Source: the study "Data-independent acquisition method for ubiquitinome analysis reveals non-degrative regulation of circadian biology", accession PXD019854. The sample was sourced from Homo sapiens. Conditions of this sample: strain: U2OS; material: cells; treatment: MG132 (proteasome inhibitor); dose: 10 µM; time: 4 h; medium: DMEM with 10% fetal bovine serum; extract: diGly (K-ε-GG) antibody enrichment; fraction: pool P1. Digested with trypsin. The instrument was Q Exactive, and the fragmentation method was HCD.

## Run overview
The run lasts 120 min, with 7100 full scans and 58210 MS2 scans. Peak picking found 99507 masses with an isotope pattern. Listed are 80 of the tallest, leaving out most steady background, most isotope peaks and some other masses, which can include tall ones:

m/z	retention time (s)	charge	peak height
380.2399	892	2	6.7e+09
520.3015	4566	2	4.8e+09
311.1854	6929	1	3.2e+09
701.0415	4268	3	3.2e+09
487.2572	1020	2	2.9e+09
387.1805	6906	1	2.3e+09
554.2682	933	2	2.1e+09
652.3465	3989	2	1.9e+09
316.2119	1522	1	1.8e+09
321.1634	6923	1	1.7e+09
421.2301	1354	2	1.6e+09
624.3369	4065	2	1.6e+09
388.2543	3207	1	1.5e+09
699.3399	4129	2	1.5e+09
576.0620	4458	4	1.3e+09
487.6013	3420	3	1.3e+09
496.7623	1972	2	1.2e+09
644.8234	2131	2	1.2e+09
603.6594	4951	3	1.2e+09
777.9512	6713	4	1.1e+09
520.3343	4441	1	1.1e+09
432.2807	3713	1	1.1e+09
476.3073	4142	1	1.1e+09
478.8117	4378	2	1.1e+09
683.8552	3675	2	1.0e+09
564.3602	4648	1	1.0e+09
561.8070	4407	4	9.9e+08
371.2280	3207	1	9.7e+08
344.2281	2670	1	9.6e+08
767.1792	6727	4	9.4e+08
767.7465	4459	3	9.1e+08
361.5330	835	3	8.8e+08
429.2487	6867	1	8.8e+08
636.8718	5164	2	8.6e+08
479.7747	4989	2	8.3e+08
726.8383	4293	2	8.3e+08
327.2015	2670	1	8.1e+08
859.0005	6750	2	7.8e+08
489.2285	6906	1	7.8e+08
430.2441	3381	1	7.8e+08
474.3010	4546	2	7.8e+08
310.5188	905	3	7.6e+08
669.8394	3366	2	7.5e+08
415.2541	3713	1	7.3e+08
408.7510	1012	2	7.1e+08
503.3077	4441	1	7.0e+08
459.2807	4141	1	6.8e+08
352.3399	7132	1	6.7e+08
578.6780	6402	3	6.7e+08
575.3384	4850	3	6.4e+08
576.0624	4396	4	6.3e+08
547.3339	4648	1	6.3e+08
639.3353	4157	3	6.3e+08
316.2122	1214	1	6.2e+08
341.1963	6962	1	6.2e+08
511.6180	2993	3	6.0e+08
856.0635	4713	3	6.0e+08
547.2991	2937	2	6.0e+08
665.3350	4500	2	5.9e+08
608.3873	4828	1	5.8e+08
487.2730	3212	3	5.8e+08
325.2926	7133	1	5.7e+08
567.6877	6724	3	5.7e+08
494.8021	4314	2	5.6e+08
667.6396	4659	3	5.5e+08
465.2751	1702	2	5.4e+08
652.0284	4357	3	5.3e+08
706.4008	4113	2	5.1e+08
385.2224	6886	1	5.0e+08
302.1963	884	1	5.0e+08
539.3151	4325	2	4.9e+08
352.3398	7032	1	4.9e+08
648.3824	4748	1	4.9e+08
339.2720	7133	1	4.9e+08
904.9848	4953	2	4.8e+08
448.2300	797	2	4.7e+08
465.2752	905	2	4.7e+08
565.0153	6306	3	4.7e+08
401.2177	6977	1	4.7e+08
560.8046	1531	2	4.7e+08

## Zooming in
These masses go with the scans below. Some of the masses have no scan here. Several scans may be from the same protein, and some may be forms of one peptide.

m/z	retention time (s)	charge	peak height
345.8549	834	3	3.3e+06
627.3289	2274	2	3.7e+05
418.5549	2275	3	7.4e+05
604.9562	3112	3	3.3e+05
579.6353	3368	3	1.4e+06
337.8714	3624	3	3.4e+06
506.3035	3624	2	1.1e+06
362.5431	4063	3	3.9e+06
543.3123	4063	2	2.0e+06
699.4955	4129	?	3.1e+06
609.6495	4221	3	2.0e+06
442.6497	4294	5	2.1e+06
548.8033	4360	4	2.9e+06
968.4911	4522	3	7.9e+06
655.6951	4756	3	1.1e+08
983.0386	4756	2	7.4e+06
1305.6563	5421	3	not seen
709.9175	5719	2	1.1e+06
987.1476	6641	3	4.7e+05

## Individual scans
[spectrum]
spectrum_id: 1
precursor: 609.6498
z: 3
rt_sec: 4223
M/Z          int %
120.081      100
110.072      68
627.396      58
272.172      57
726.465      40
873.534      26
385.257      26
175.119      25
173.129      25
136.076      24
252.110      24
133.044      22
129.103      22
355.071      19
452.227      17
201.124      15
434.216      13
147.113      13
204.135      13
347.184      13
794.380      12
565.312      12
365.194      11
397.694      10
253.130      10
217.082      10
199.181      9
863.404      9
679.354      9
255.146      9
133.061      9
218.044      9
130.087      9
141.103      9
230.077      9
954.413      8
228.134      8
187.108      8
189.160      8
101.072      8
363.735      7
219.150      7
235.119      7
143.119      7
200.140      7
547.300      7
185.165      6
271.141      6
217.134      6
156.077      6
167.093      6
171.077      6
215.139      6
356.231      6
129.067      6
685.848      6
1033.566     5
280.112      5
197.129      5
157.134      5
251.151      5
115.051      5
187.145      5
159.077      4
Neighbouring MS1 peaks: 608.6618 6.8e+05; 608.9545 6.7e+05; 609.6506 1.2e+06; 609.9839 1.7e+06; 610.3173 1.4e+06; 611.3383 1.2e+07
Leading candidate: HNLSLNDC(+57.02)FVK(+114.04)IPR [99%]
Source protein: Forkhead box protein D2 (FOXD2, O60548) (or a close relative)
Explained peaks: imm H (110.07) | imm F (120.08) | imm C(cam) (133.04) | int LS-CO (173.13) | y1 (175.12) | int NL-CO (200.14) | int LS (201.12) | int NL (228.13) | int ND (230.08) | b2 (252.11) | y2-NH3 (255.15) | y2 (272.17) | b3-H2O (347.18) | int K(+114.04)I (356.23) | y5++ (363.74) | b3 (365.19) | y3 (385.26) | b7++ (397.69) | b4-H2O (434.22) | b4 (452.23) | b5-H2O (547.30) | b5 (565.31) | y4 (627.40) | b6 (679.35) | y5 (726.47) | b7 (794.38) | y6 (873.53) | b8 (954.41) | y7 (1033.57)

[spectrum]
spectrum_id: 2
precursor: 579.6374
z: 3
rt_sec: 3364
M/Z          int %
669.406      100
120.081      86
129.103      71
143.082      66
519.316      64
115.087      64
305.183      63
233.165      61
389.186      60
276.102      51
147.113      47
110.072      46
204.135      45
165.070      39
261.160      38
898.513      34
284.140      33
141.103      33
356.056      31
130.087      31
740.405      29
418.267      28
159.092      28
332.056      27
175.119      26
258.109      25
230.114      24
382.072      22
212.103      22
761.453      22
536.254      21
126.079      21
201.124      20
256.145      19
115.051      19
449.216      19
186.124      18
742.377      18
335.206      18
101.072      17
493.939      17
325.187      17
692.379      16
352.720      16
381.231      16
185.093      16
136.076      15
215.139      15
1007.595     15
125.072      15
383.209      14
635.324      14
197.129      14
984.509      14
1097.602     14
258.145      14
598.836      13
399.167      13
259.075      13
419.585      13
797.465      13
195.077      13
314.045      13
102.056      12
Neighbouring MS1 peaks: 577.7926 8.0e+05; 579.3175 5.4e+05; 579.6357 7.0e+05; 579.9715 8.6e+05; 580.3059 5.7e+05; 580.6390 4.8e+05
Leading candidate: AADPWVLK(+114.04)HSELEK [99%]
Source protein: Microtubule cross-linking factor 2 (MTCL2, O94964)
Explained peaks: imm E (102.06) | imm H (110.07) | a2 (115.09) | b2-H2O (125.07) | y1-H2O (129.10) | y1-NH3 (130.09) | b2 (143.08) | y1 (147.11) | imm W (159.09) | a3 (230.11) | b3 (258.11) | y2-H2O (258.15) | int PWV (383.21) | int DPW (399.17) | y11+++ (493.94) | y9++ (598.84) | y11++ (740.41) | y6 (742.38) | y7 (984.51) | y8 (1097.60)

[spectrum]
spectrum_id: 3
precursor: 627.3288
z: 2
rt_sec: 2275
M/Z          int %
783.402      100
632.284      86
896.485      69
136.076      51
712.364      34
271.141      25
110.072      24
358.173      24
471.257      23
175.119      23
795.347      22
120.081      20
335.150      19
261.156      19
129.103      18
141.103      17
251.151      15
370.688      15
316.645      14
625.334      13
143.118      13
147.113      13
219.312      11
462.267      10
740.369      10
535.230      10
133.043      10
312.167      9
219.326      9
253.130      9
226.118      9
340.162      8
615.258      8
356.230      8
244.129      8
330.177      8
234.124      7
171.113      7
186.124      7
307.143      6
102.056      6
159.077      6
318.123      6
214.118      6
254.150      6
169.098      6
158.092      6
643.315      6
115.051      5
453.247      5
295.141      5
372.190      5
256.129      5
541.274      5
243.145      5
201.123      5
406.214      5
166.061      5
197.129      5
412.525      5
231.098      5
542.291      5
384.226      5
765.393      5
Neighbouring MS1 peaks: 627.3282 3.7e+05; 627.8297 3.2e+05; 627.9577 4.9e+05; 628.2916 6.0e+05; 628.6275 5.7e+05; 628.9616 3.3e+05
Leading candidate: DK(+114.04)IASYSSLR [99%]
Source protein: Integrator complex assembly factor BRAT1 (BRAT1, Q6PJG6)
Explained peaks: imm Y (136.08) | y1-NH3 (158.09) | int AS (159.08) | y1 (175.12) | int SL (201.12) | a2 (330.18) | b2-H2O (340.16) | int K(+114.04)I (356.23) | b2 (358.17) | b3-H2O (453.25) | y4 (462.27) | b3 (471.26) | b4 (542.29) | y5 (625.33) | y6 (712.36) | y7-H2O (765.39) | y7 (783.40) | y8 (896.49)

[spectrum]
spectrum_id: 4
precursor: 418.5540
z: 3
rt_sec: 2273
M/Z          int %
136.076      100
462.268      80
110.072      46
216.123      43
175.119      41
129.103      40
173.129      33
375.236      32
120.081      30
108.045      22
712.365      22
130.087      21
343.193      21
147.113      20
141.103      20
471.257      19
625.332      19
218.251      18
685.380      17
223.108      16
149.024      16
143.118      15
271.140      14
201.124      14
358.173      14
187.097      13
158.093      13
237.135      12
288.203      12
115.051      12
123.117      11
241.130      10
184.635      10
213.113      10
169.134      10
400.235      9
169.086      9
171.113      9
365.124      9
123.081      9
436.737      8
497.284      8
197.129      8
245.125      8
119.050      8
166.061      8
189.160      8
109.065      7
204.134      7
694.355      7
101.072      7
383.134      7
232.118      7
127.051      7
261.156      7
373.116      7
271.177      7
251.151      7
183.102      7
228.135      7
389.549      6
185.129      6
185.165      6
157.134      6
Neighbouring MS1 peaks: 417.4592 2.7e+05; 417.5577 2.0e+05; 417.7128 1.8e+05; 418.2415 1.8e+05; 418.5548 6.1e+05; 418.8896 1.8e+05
Same neutral mass as scan 3, in a different charge state and at about the same time. Recurring here: scan 3's b2, b3, y1, y4, y5 and y6.
Leading candidate: DK(+114.04)IASYSSLR [99%]
Source protein: Integrator complex assembly factor BRAT1 (BRAT1, Q6PJG6)
Explained peaks: imm Y (136.08) | y1-NH3 (158.09) | y1 (175.12) | y2-NH3 (271.18) | y2 (288.20) | b2 (358.17) | y3 (375.24) | y4 (462.27) | b3 (471.26) | y5 (625.33) | y6-H2O (694.36) | y6 (712.37)

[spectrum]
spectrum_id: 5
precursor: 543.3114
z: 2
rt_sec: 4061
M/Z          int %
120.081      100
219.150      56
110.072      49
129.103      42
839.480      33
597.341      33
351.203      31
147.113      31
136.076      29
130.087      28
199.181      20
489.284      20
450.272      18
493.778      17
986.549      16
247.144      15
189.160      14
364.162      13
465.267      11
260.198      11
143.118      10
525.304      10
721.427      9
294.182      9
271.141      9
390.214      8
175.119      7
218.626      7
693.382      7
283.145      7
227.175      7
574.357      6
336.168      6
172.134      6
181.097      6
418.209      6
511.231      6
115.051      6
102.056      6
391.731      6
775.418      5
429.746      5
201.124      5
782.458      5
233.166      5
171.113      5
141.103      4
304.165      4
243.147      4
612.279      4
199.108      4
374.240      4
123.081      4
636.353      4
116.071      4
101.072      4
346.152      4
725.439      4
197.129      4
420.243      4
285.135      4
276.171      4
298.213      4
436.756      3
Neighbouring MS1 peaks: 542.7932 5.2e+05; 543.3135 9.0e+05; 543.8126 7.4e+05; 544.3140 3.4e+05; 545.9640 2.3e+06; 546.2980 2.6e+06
Leading candidate: VFK(+114.04)FVGFK [99%]
Source protein: A-kinase anchor protein 12 (AKAP12, Q02952)
Explained peaks: imm F (120.08) | y1-H2O (129.10) | y1-NH3 (130.09) | y1 (147.11) | a2 (219.15) | b2 (247.14) | y2-H2O (276.17) | y2 (294.18) | int FVG (304.17) | y3 (351.20) | int FK(+114.04) (390.21) | y6++ (420.24) | y4 (450.27) | b3 (489.28) | y7++ (493.78) | y5 (597.34) | b4 (636.35) | b6-NH3 (775.42) | y6 (839.48) | y7 (986.55)

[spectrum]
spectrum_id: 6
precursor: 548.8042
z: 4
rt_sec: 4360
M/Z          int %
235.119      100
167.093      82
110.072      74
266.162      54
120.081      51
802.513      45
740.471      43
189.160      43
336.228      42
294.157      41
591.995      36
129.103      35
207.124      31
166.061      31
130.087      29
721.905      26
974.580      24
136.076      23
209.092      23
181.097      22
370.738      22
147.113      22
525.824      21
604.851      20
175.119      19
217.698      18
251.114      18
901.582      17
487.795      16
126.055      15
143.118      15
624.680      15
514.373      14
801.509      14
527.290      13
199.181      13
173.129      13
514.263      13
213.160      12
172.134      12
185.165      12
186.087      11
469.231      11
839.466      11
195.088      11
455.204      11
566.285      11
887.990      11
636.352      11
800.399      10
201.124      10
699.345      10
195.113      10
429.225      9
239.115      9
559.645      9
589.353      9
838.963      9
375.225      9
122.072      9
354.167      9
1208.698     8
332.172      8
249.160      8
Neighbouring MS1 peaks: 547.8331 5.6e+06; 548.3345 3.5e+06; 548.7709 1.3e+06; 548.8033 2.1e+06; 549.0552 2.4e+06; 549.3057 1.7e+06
Leading candidate: (-17.03)-QPLPPPHPHPHPHPELLLR [99%]
Source protein: Forkhead box protein D2 (FOXD2, O60548)
Explained peaks: imm H (110.07) | y1 (175.12) | a2 (181.10) | b2 (209.09) | int PPH (332.17) | y6++ (370.74) | int PPPH (429.23) | int PHPH (469.23) | y8++ (487.80) | y4 (514.37) | y13+++ (527.29) | y14+++ (559.65) | int PPHPH (566.29) | y15+++ (592.00) | y10++ (604.85) | y12++ (721.91) | y6 (740.47) | y14++ (838.96) | y14++ iso1 (839.47) | y8 (974.58) | y10 (1208.70)

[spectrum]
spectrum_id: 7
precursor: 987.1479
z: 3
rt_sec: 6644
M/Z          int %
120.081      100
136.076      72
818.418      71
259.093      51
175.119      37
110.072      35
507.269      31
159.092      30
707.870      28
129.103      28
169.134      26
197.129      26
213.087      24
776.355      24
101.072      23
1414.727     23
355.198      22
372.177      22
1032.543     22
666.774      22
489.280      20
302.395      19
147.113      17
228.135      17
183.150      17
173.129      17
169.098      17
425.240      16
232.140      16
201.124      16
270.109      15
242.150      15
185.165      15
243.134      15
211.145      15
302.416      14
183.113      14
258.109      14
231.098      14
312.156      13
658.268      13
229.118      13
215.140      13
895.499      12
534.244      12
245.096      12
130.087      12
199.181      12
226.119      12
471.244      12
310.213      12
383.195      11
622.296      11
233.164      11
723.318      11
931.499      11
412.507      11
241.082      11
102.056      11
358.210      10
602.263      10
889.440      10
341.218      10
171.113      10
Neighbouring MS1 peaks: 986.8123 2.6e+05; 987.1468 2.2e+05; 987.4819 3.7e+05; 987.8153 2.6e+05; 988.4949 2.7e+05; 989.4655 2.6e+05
Leading candidate: none found

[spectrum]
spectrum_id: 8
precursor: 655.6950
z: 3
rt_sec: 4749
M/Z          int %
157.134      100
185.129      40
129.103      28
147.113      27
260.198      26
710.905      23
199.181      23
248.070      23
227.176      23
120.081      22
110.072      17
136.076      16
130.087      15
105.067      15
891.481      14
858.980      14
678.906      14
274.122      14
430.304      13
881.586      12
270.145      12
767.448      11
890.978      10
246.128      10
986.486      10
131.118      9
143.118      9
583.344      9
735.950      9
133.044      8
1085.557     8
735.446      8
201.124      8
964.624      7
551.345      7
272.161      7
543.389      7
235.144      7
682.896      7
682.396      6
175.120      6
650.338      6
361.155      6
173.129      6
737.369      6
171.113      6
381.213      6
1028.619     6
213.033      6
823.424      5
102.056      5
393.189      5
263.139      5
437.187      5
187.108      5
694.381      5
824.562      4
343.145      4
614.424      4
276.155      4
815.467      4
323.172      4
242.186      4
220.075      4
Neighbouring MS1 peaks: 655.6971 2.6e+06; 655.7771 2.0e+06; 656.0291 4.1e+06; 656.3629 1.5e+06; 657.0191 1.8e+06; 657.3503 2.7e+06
Leading candidate: ALSC(+57.02)LGPTHM(+15.99)GPLALGILK [99%]
Source protein: Integrator complex assembly factor BRAT1 (BRAT1, Q6PJG6)
Explained peaks: imm H (110.07) | y1-H2O (129.10) | y1-NH3 (130.09) | imm C(cam) (133.04) | int LG-CO (143.12) | y1 (147.11) | a2 (157.13) | int LG (171.11) | int LS-CO (173.13) | b2 (185.13) | int IL-CO (199.18) | int LS (201.12) | int SC(+57.02)-CO (220.08) | int IL (227.18) | y2-H2O (242.19) | int C(+57.02)L-CO (246.13) | int SC(+57.02) (248.07) | y2 (260.20) | b3 (272.16) | int C(+57.02)L (274.12) | int LSC(+57.02)-H2O (343.15) | int LSC(+57.02) (361.16) | int GPTH (393.19) | y4 (430.30) | y5 (543.39) | y11-CH4SO++ (551.35) | y11++ (583.34) | y6 (614.42) | y14-CH4SO++ (678.91) | y13++ (682.40) | y13++ iso1 (682.90) | y14++ (710.91) | y15-CH4SO++ (735.45) | y15-CH4SO++ iso1 (735.95) | y15++ (767.45) | y8 (824.56) | y17-CH4SO++ (858.98) | y9 (881.59) | y17++ (890.98) | y17++ iso1 (891.48) | y10-CH4SO (964.62) | y10 (1028.62)

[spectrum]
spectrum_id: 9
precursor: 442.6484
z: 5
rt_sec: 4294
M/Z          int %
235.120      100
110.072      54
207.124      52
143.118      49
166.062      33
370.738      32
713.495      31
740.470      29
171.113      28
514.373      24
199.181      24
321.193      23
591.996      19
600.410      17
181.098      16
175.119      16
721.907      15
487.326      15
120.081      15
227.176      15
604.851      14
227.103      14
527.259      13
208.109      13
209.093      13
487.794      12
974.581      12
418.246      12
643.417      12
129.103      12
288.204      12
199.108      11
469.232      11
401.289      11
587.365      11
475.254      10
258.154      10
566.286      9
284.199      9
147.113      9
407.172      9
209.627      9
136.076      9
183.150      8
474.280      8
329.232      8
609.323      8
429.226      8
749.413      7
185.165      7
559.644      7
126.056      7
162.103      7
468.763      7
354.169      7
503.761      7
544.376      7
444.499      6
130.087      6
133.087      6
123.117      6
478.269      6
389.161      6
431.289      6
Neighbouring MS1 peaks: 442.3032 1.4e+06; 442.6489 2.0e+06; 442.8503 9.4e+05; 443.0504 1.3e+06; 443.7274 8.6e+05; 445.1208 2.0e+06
Against scan 6, the neutral mass is about 17.02 Da heavier. The peaks in common include that scan's y6, y6++, y8, y8++, y10++, y12++, y14+++ and y15+++.
Leading candidate: QPLPPPHPHPHPHPELLLR [99%]
Source protein: Forkhead box protein D2 (FOXD2, O60548)
Explained peaks: imm H (110.07) | y1 (175.12) | b2-H2O (208.11) | b2-NH3 (209.09) | y2 (288.20) | b3-H2O (321.19) | y6++ (370.74) | y3 (401.29) | b4-H2O (418.25) | int PPPH (429.23) | int PHPH (469.23) | y8++ (487.79) | y4 (514.37) | y14+++ (559.64) | int PPHPH (566.29) | y15+++ (592.00) | y10++ (604.85) | b11-H2O++ (609.32) | y5 (643.42) | y12++ (721.91) | y6 (740.47) | b7-H2O (749.41) | y8 (974.58)

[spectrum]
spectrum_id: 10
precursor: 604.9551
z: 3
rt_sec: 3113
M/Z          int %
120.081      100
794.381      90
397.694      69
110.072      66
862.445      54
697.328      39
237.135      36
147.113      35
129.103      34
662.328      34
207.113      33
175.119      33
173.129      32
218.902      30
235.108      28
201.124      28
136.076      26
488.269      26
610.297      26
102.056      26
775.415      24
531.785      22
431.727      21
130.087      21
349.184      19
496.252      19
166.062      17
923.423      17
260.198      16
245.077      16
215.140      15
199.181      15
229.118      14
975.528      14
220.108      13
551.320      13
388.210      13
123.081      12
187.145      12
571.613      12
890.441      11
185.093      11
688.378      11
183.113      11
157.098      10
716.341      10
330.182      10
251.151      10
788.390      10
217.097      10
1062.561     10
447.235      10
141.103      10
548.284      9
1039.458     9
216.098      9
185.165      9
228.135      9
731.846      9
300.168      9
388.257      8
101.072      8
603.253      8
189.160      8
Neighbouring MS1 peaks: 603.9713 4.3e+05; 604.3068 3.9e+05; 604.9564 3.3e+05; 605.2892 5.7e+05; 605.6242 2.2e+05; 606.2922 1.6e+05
Leading candidate: K(+114.04)GFTNLDEPSNFSSR [99%]
Source protein: [F-actin]-monooxygenase MICAL2 (MICAL2, O94851)
Explained peaks: imm E (102.06) | imm F (120.08) | y1 (175.12) | b2 (300.17) | y3 (349.18) | b6++ (388.21) | y7++ (397.69) | b3 (447.24) | y4 (496.25) | b4 (548.28) | y5 (610.30) | b5 (662.33) | y6 (697.33) | b6 (775.42) | y7 (794.38) | a7 (862.45) | b7 (890.44) | y8 (923.42)

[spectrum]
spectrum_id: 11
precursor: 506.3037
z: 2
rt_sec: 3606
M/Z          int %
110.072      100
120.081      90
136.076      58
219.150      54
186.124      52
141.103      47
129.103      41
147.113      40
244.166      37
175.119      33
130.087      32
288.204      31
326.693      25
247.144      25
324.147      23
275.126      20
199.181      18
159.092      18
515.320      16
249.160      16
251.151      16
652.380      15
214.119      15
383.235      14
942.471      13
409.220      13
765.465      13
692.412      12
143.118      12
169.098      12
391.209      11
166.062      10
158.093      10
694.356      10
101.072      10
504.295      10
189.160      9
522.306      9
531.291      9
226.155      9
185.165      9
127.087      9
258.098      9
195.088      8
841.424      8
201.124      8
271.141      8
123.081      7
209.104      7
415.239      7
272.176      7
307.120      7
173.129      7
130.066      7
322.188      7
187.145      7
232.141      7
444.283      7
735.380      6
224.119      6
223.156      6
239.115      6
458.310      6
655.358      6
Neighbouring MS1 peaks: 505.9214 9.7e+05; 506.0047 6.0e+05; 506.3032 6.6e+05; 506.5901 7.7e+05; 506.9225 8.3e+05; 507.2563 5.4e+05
Leading candidate: FVIHASLPK [99%]
Source protein: RecQ-like DNA helicase BLM (BLM, P54132)
Explained peaks: imm H (110.07) | imm F (120.08) | y1-H2O (129.10) | y1-NH3 (130.09) | y1 (147.11) | int SL-CO (173.13) | int SL (201.12) | int HA (209.10) | a2 (219.15) | int IH-CO (223.16) | y2-H2O (226.16) | y2 (244.17) | b2 (247.14) | y5-H2O++ (249.16) | int IH (251.15) | int IHA (322.19) | y6++ (326.69) | y7++ (383.24) | int IHAS (409.22) | y4 (444.28) | y5 (515.32) | y6 (652.38) | b6 (655.36) | y7 (765.47)

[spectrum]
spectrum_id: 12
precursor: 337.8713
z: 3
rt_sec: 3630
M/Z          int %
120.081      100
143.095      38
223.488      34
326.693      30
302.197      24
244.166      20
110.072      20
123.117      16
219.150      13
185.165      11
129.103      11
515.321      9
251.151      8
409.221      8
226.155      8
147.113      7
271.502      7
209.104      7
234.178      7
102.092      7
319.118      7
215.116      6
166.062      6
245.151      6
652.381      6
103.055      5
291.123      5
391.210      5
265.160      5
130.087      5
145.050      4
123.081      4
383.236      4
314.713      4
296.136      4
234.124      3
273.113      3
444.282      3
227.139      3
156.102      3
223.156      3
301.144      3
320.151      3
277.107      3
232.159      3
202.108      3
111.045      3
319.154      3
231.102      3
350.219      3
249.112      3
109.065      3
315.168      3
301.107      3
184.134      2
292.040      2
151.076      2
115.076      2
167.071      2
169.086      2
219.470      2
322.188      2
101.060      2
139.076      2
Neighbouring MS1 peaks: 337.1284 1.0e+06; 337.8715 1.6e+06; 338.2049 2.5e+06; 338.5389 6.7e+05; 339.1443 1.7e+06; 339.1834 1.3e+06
Same neutral mass as scan 11, in a different charge state and at about the same time. Recurring here: that scan's y1, y2, y4, y5, y6, y6++ and y7++.
Leading candidate: FVIHASLPK [99%]
Source protein: RecQ-like DNA helicase BLM (BLM, P54132)
Explained peaks: imm H (110.07) | imm F (120.08) | y1-H2O (129.10) | y1-NH3 (130.09) | y1 (147.11) | int HA (209.10) | a2 (219.15) | int IH-CO (223.16) | y2-H2O (226.16) | y2-NH3 (227.14) | y2 (244.17) | int IH (251.15) | int HAS (296.14) | int IHA (322.19) | y6++ (326.69) | int VIH (350.22) | y7++ (383.24) | int IHAS (409.22) | y4 (444.28) | y5 (515.32) | y6 (652.38)

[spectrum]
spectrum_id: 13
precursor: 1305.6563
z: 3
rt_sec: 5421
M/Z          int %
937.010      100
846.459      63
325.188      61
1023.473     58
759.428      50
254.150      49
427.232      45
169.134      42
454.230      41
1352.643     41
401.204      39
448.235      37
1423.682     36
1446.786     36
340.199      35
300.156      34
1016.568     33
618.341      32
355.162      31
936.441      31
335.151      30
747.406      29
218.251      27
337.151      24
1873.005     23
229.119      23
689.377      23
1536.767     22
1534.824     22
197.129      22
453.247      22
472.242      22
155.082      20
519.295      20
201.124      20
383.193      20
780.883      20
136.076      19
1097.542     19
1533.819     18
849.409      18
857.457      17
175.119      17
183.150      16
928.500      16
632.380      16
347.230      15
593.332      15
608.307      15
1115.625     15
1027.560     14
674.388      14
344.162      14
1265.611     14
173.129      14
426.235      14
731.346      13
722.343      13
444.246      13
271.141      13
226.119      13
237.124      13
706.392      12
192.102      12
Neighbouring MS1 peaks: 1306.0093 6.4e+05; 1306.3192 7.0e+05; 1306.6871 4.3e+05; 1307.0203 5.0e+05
Leading candidate: ATVQ(+0.98)APGPPGLLDGTADDATTVDTLLASK(+114.04)SSC(+57.02)AGLLC(+57.02)R [80%]; alternatively ATVQAPGPPGLLDGTADDATTVDTLLASK(+114.04)SSC(+57.02)AGLLC(+57.02)R via the M+1 peak [10%]
A deamidated peptide is hard to tell from a heavier isotope of the unmodified one.
Source protein: Integrator complex assembly factor BRAT1 (BRAT1, Q6PJG6)
Explained peaks, assuming the first: b2-H2O (155.08) | y1 (175.12) | int APG (226.12) | b3-H2O (254.15) | int VQ(+0.98)A (300.16) | y2 (335.15) | int Q(+0.98)APG (355.16) | b4-H2O (383.19) | b4 (401.20) | a5 (444.25) | y3 (448.24) | b5-H2O (454.23) | b5 (472.24) | int PGPPGL (519.30) | int PPGLLD (593.33) | b7-H2O (608.31) | y5 (618.34) | y6 (689.38) | y7 (849.41) | y8 (936.44) | y9 (1023.47) | y10 (1265.61) | y11 (1352.64) | y12 (1423.68) | y13 (1536.77)

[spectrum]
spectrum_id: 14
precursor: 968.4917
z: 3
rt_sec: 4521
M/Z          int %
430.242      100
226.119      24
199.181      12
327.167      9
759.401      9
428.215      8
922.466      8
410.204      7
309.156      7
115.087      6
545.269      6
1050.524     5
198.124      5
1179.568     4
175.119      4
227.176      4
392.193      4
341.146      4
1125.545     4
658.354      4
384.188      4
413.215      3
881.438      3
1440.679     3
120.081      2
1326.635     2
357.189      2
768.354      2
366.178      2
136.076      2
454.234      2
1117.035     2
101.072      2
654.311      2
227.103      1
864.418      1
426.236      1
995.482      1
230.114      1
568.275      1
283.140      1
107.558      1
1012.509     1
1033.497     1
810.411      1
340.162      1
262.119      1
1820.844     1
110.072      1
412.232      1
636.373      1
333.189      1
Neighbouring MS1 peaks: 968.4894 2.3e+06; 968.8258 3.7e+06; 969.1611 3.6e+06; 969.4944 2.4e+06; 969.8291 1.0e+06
Leading candidate: LLPQTTPENINK(+114.04)NFEQYTLDPGTR [99%]
Source protein: [F-actin]-monooxygenase MICAL2 (MICAL2, O94851)
Explained peaks: imm Q (101.07) | imm F (120.08) | imm Y (136.08) | y1 (175.12) | int PQ-CO (198.12) | a2 (199.18) | int PQ (226.12) | int PE (227.10) | b2 (227.18) | int QT (230.11) | int NF (262.12) | int PQT-H2O (309.16) | int PQT (327.17) | y3 (333.19) | int PEN (341.15) | int NK(+114.04) (357.19) | y4-H2O (412.23) | y4-NH3 (413.22) | int PQTT (428.22) | y4 (430.24) | int PENI (454.23) | y5 (545.27) | int PENIN (568.28) | b6-H2O (636.37) | int PQTTPE (654.31) | y6 (658.35) | y7 (759.40) | int PENINK(+114.04) (810.41) | y8 (922.47) | y9-NH3 (1033.50) | y9 (1050.52) | y18-NH3++ (1117.04) | y18++ (1125.55) | y10 (1179.57) | y11 (1326.64) | y12 (1440.68)

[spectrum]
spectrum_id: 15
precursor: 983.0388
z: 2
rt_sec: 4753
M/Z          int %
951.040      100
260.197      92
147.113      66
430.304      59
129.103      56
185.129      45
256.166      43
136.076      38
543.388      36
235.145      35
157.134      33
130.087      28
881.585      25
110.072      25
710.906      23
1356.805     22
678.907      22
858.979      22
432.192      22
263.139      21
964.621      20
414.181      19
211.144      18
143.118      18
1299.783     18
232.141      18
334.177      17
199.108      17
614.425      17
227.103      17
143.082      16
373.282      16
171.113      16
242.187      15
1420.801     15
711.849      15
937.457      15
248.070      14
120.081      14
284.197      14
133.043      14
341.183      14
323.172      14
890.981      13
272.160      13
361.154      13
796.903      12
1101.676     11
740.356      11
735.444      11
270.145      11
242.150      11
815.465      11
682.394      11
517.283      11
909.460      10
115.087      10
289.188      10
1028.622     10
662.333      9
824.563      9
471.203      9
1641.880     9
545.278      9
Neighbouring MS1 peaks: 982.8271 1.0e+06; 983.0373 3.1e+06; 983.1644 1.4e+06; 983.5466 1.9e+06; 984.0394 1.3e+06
The same neutral mass as scan 8, at another charge and at about the same time. The peaks in common include that scan's y5, y6, y8, y9, y10, y13++, y14++ and y17++.
Leading candidate: ALSC(+57.02)LGPTHM(+15.99)GPLALGILK [99%]
Source protein: Integrator complex assembly factor BRAT1 (BRAT1, Q6PJG6)
Explained peaks: imm H (110.07) | y1-H2O (129.10) | y1-NH3 (130.09) | imm C(cam) (133.04) | int LG-CO (143.12) | y1 (147.11) | a2 (157.13) | int LG (171.11) | b2 (185.13) | int PT (199.11) | int PL (211.14) | int ALG (242.15) | y2-H2O (242.19) | int SC(+57.02) (248.07) | y2 (260.20) | b3 (272.16) | int LGI (284.20) | int LSC(+57.02) (361.15) | y3 (373.28) | b4-H2O (414.18) | y4 (430.30) | b4 (432.19) | a5 (517.28) | y5 (543.39) | b5 (545.28) | y6 (614.43) | y14-CH4SO++ (678.91) | y13++ (682.39) | y14++ (710.91) | b14++ (711.85) | b16++ (796.90) | y8 (824.56) | y17-CH4SO++ (858.98) | y9 (881.59) | y17++ (890.98) | a9 (909.46) | b9 (937.46) | prec-CH4SO++ (951.04) | y10-CH4SO (964.62) | y10 (1028.62) | y11-CH4SO (1101.68) | y13-CH4SO (1299.78) | y14-CH4SO (1356.81) | y14 (1420.80) | b17-CH4SO (1641.88)

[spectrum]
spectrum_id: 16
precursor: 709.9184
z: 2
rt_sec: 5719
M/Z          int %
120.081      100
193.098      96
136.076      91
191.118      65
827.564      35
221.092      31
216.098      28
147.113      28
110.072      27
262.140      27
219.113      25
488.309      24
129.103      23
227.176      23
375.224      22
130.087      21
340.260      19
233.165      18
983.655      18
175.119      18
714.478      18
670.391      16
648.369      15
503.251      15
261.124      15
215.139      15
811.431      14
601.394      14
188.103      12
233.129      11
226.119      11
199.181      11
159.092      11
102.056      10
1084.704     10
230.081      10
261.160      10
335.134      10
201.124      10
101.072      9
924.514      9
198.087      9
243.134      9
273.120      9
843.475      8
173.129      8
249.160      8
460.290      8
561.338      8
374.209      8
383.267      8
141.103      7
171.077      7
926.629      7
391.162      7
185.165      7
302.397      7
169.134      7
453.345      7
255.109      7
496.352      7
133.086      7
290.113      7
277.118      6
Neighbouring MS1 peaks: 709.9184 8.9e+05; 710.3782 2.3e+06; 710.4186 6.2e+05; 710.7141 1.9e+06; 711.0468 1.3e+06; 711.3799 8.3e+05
Leading candidate: GYNTGVILLLLDK [99%]
Source protein: Xylosyl- and glucuronyltransferase LARGE1 (LARGE1, O95461)
Explained peaks: y1-H2O (129.10) | y1-NH3 (130.09) | imm Y (136.08) | y1 (147.11) | a2 (193.10) | b2 (221.09) | int NTG-H2O (255.11) | y2 (262.14) | int NTG (273.12) | b3 (335.13) | int ILL (340.26) | y3 (375.22) | int GVIL (383.27) | int ILLL (453.35) | y4 (488.31) | y5 (601.39) | y6 (714.48) | y7 (827.56) | y8 (926.63) | y9 (983.66) | y10 (1084.70)

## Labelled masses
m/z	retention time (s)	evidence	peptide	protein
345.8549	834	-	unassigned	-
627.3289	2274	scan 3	DK(+114.04)IASYSSLR	BRAT1
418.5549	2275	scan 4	DK(+114.04)IASYSSLR	BRAT1
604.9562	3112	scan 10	K(+114.04)GFTNLDEPSNFSSR	MICAL2
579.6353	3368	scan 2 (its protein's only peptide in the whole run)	AADPWVLK(+114.04)HSELEK	MTCL2 (rests on one peptide)
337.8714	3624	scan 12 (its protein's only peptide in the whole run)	FVIHASLPK	BLM (rests on one peptide)
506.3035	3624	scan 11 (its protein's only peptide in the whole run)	FVIHASLPK	BLM (rests on one peptide)
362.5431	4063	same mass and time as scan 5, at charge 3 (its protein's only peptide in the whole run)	VFK(+114.04)FVGFK	AKAP12 (rests on one peptide)
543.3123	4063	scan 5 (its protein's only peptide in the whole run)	VFK(+114.04)FVGFK	AKAP12 (rests on one peptide)
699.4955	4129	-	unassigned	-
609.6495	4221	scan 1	HNLSLNDC(+57.02)FVK(+114.04)IPR	FOXD2 (or a close relative)
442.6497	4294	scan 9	QPLPPPHPHPHPHPELLLR	FOXD2
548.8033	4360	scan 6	(-17.03)-QPLPPPHPHPHPHPELLLR	FOXD2
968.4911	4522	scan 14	LLPQTTPENINK(+114.04)NFEQYTLDPGTR	MICAL2
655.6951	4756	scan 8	ALSC(+57.02)LGPTHM(+15.99)GPLALGILK	BRAT1
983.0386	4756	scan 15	ALSC(+57.02)LGPTHM(+15.99)GPLALGILK	BRAT1
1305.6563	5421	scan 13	ATVQ(+0.98)APGPPGLLDGTADDATTVDTLLASK(+114.04)SSC(+57.02)AGLLC(+57.02)R (uncertain)	BRAT1
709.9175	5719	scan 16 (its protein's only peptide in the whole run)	GYNTGVILLLLDK	LARGE1 (rests on one peptide)
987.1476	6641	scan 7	unassigned	-

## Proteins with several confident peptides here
- Scans 1, 6 and 9: 2 peptides of Forkhead box protein D2 (FOXD2, O60548). These scans cover residues 177-190 and 226-244 of its 495 residues. 1 of the peptides could also come from a close relative.
- Scans 3, 4, 8, 13 and 15: 3 peptides of Integrator complex assembly factor BRAT1 (BRAT1, Q6PJG6). These scans cover residues 286-304, 330-367 and 728-737 of its 821 residues.
- Scans 10 and 14: 2 peptides of [F-actin]-monooxygenase MICAL2 (MICAL2, O94851). These scans cover residues 447-470 and 681-695 of its 1957 residues.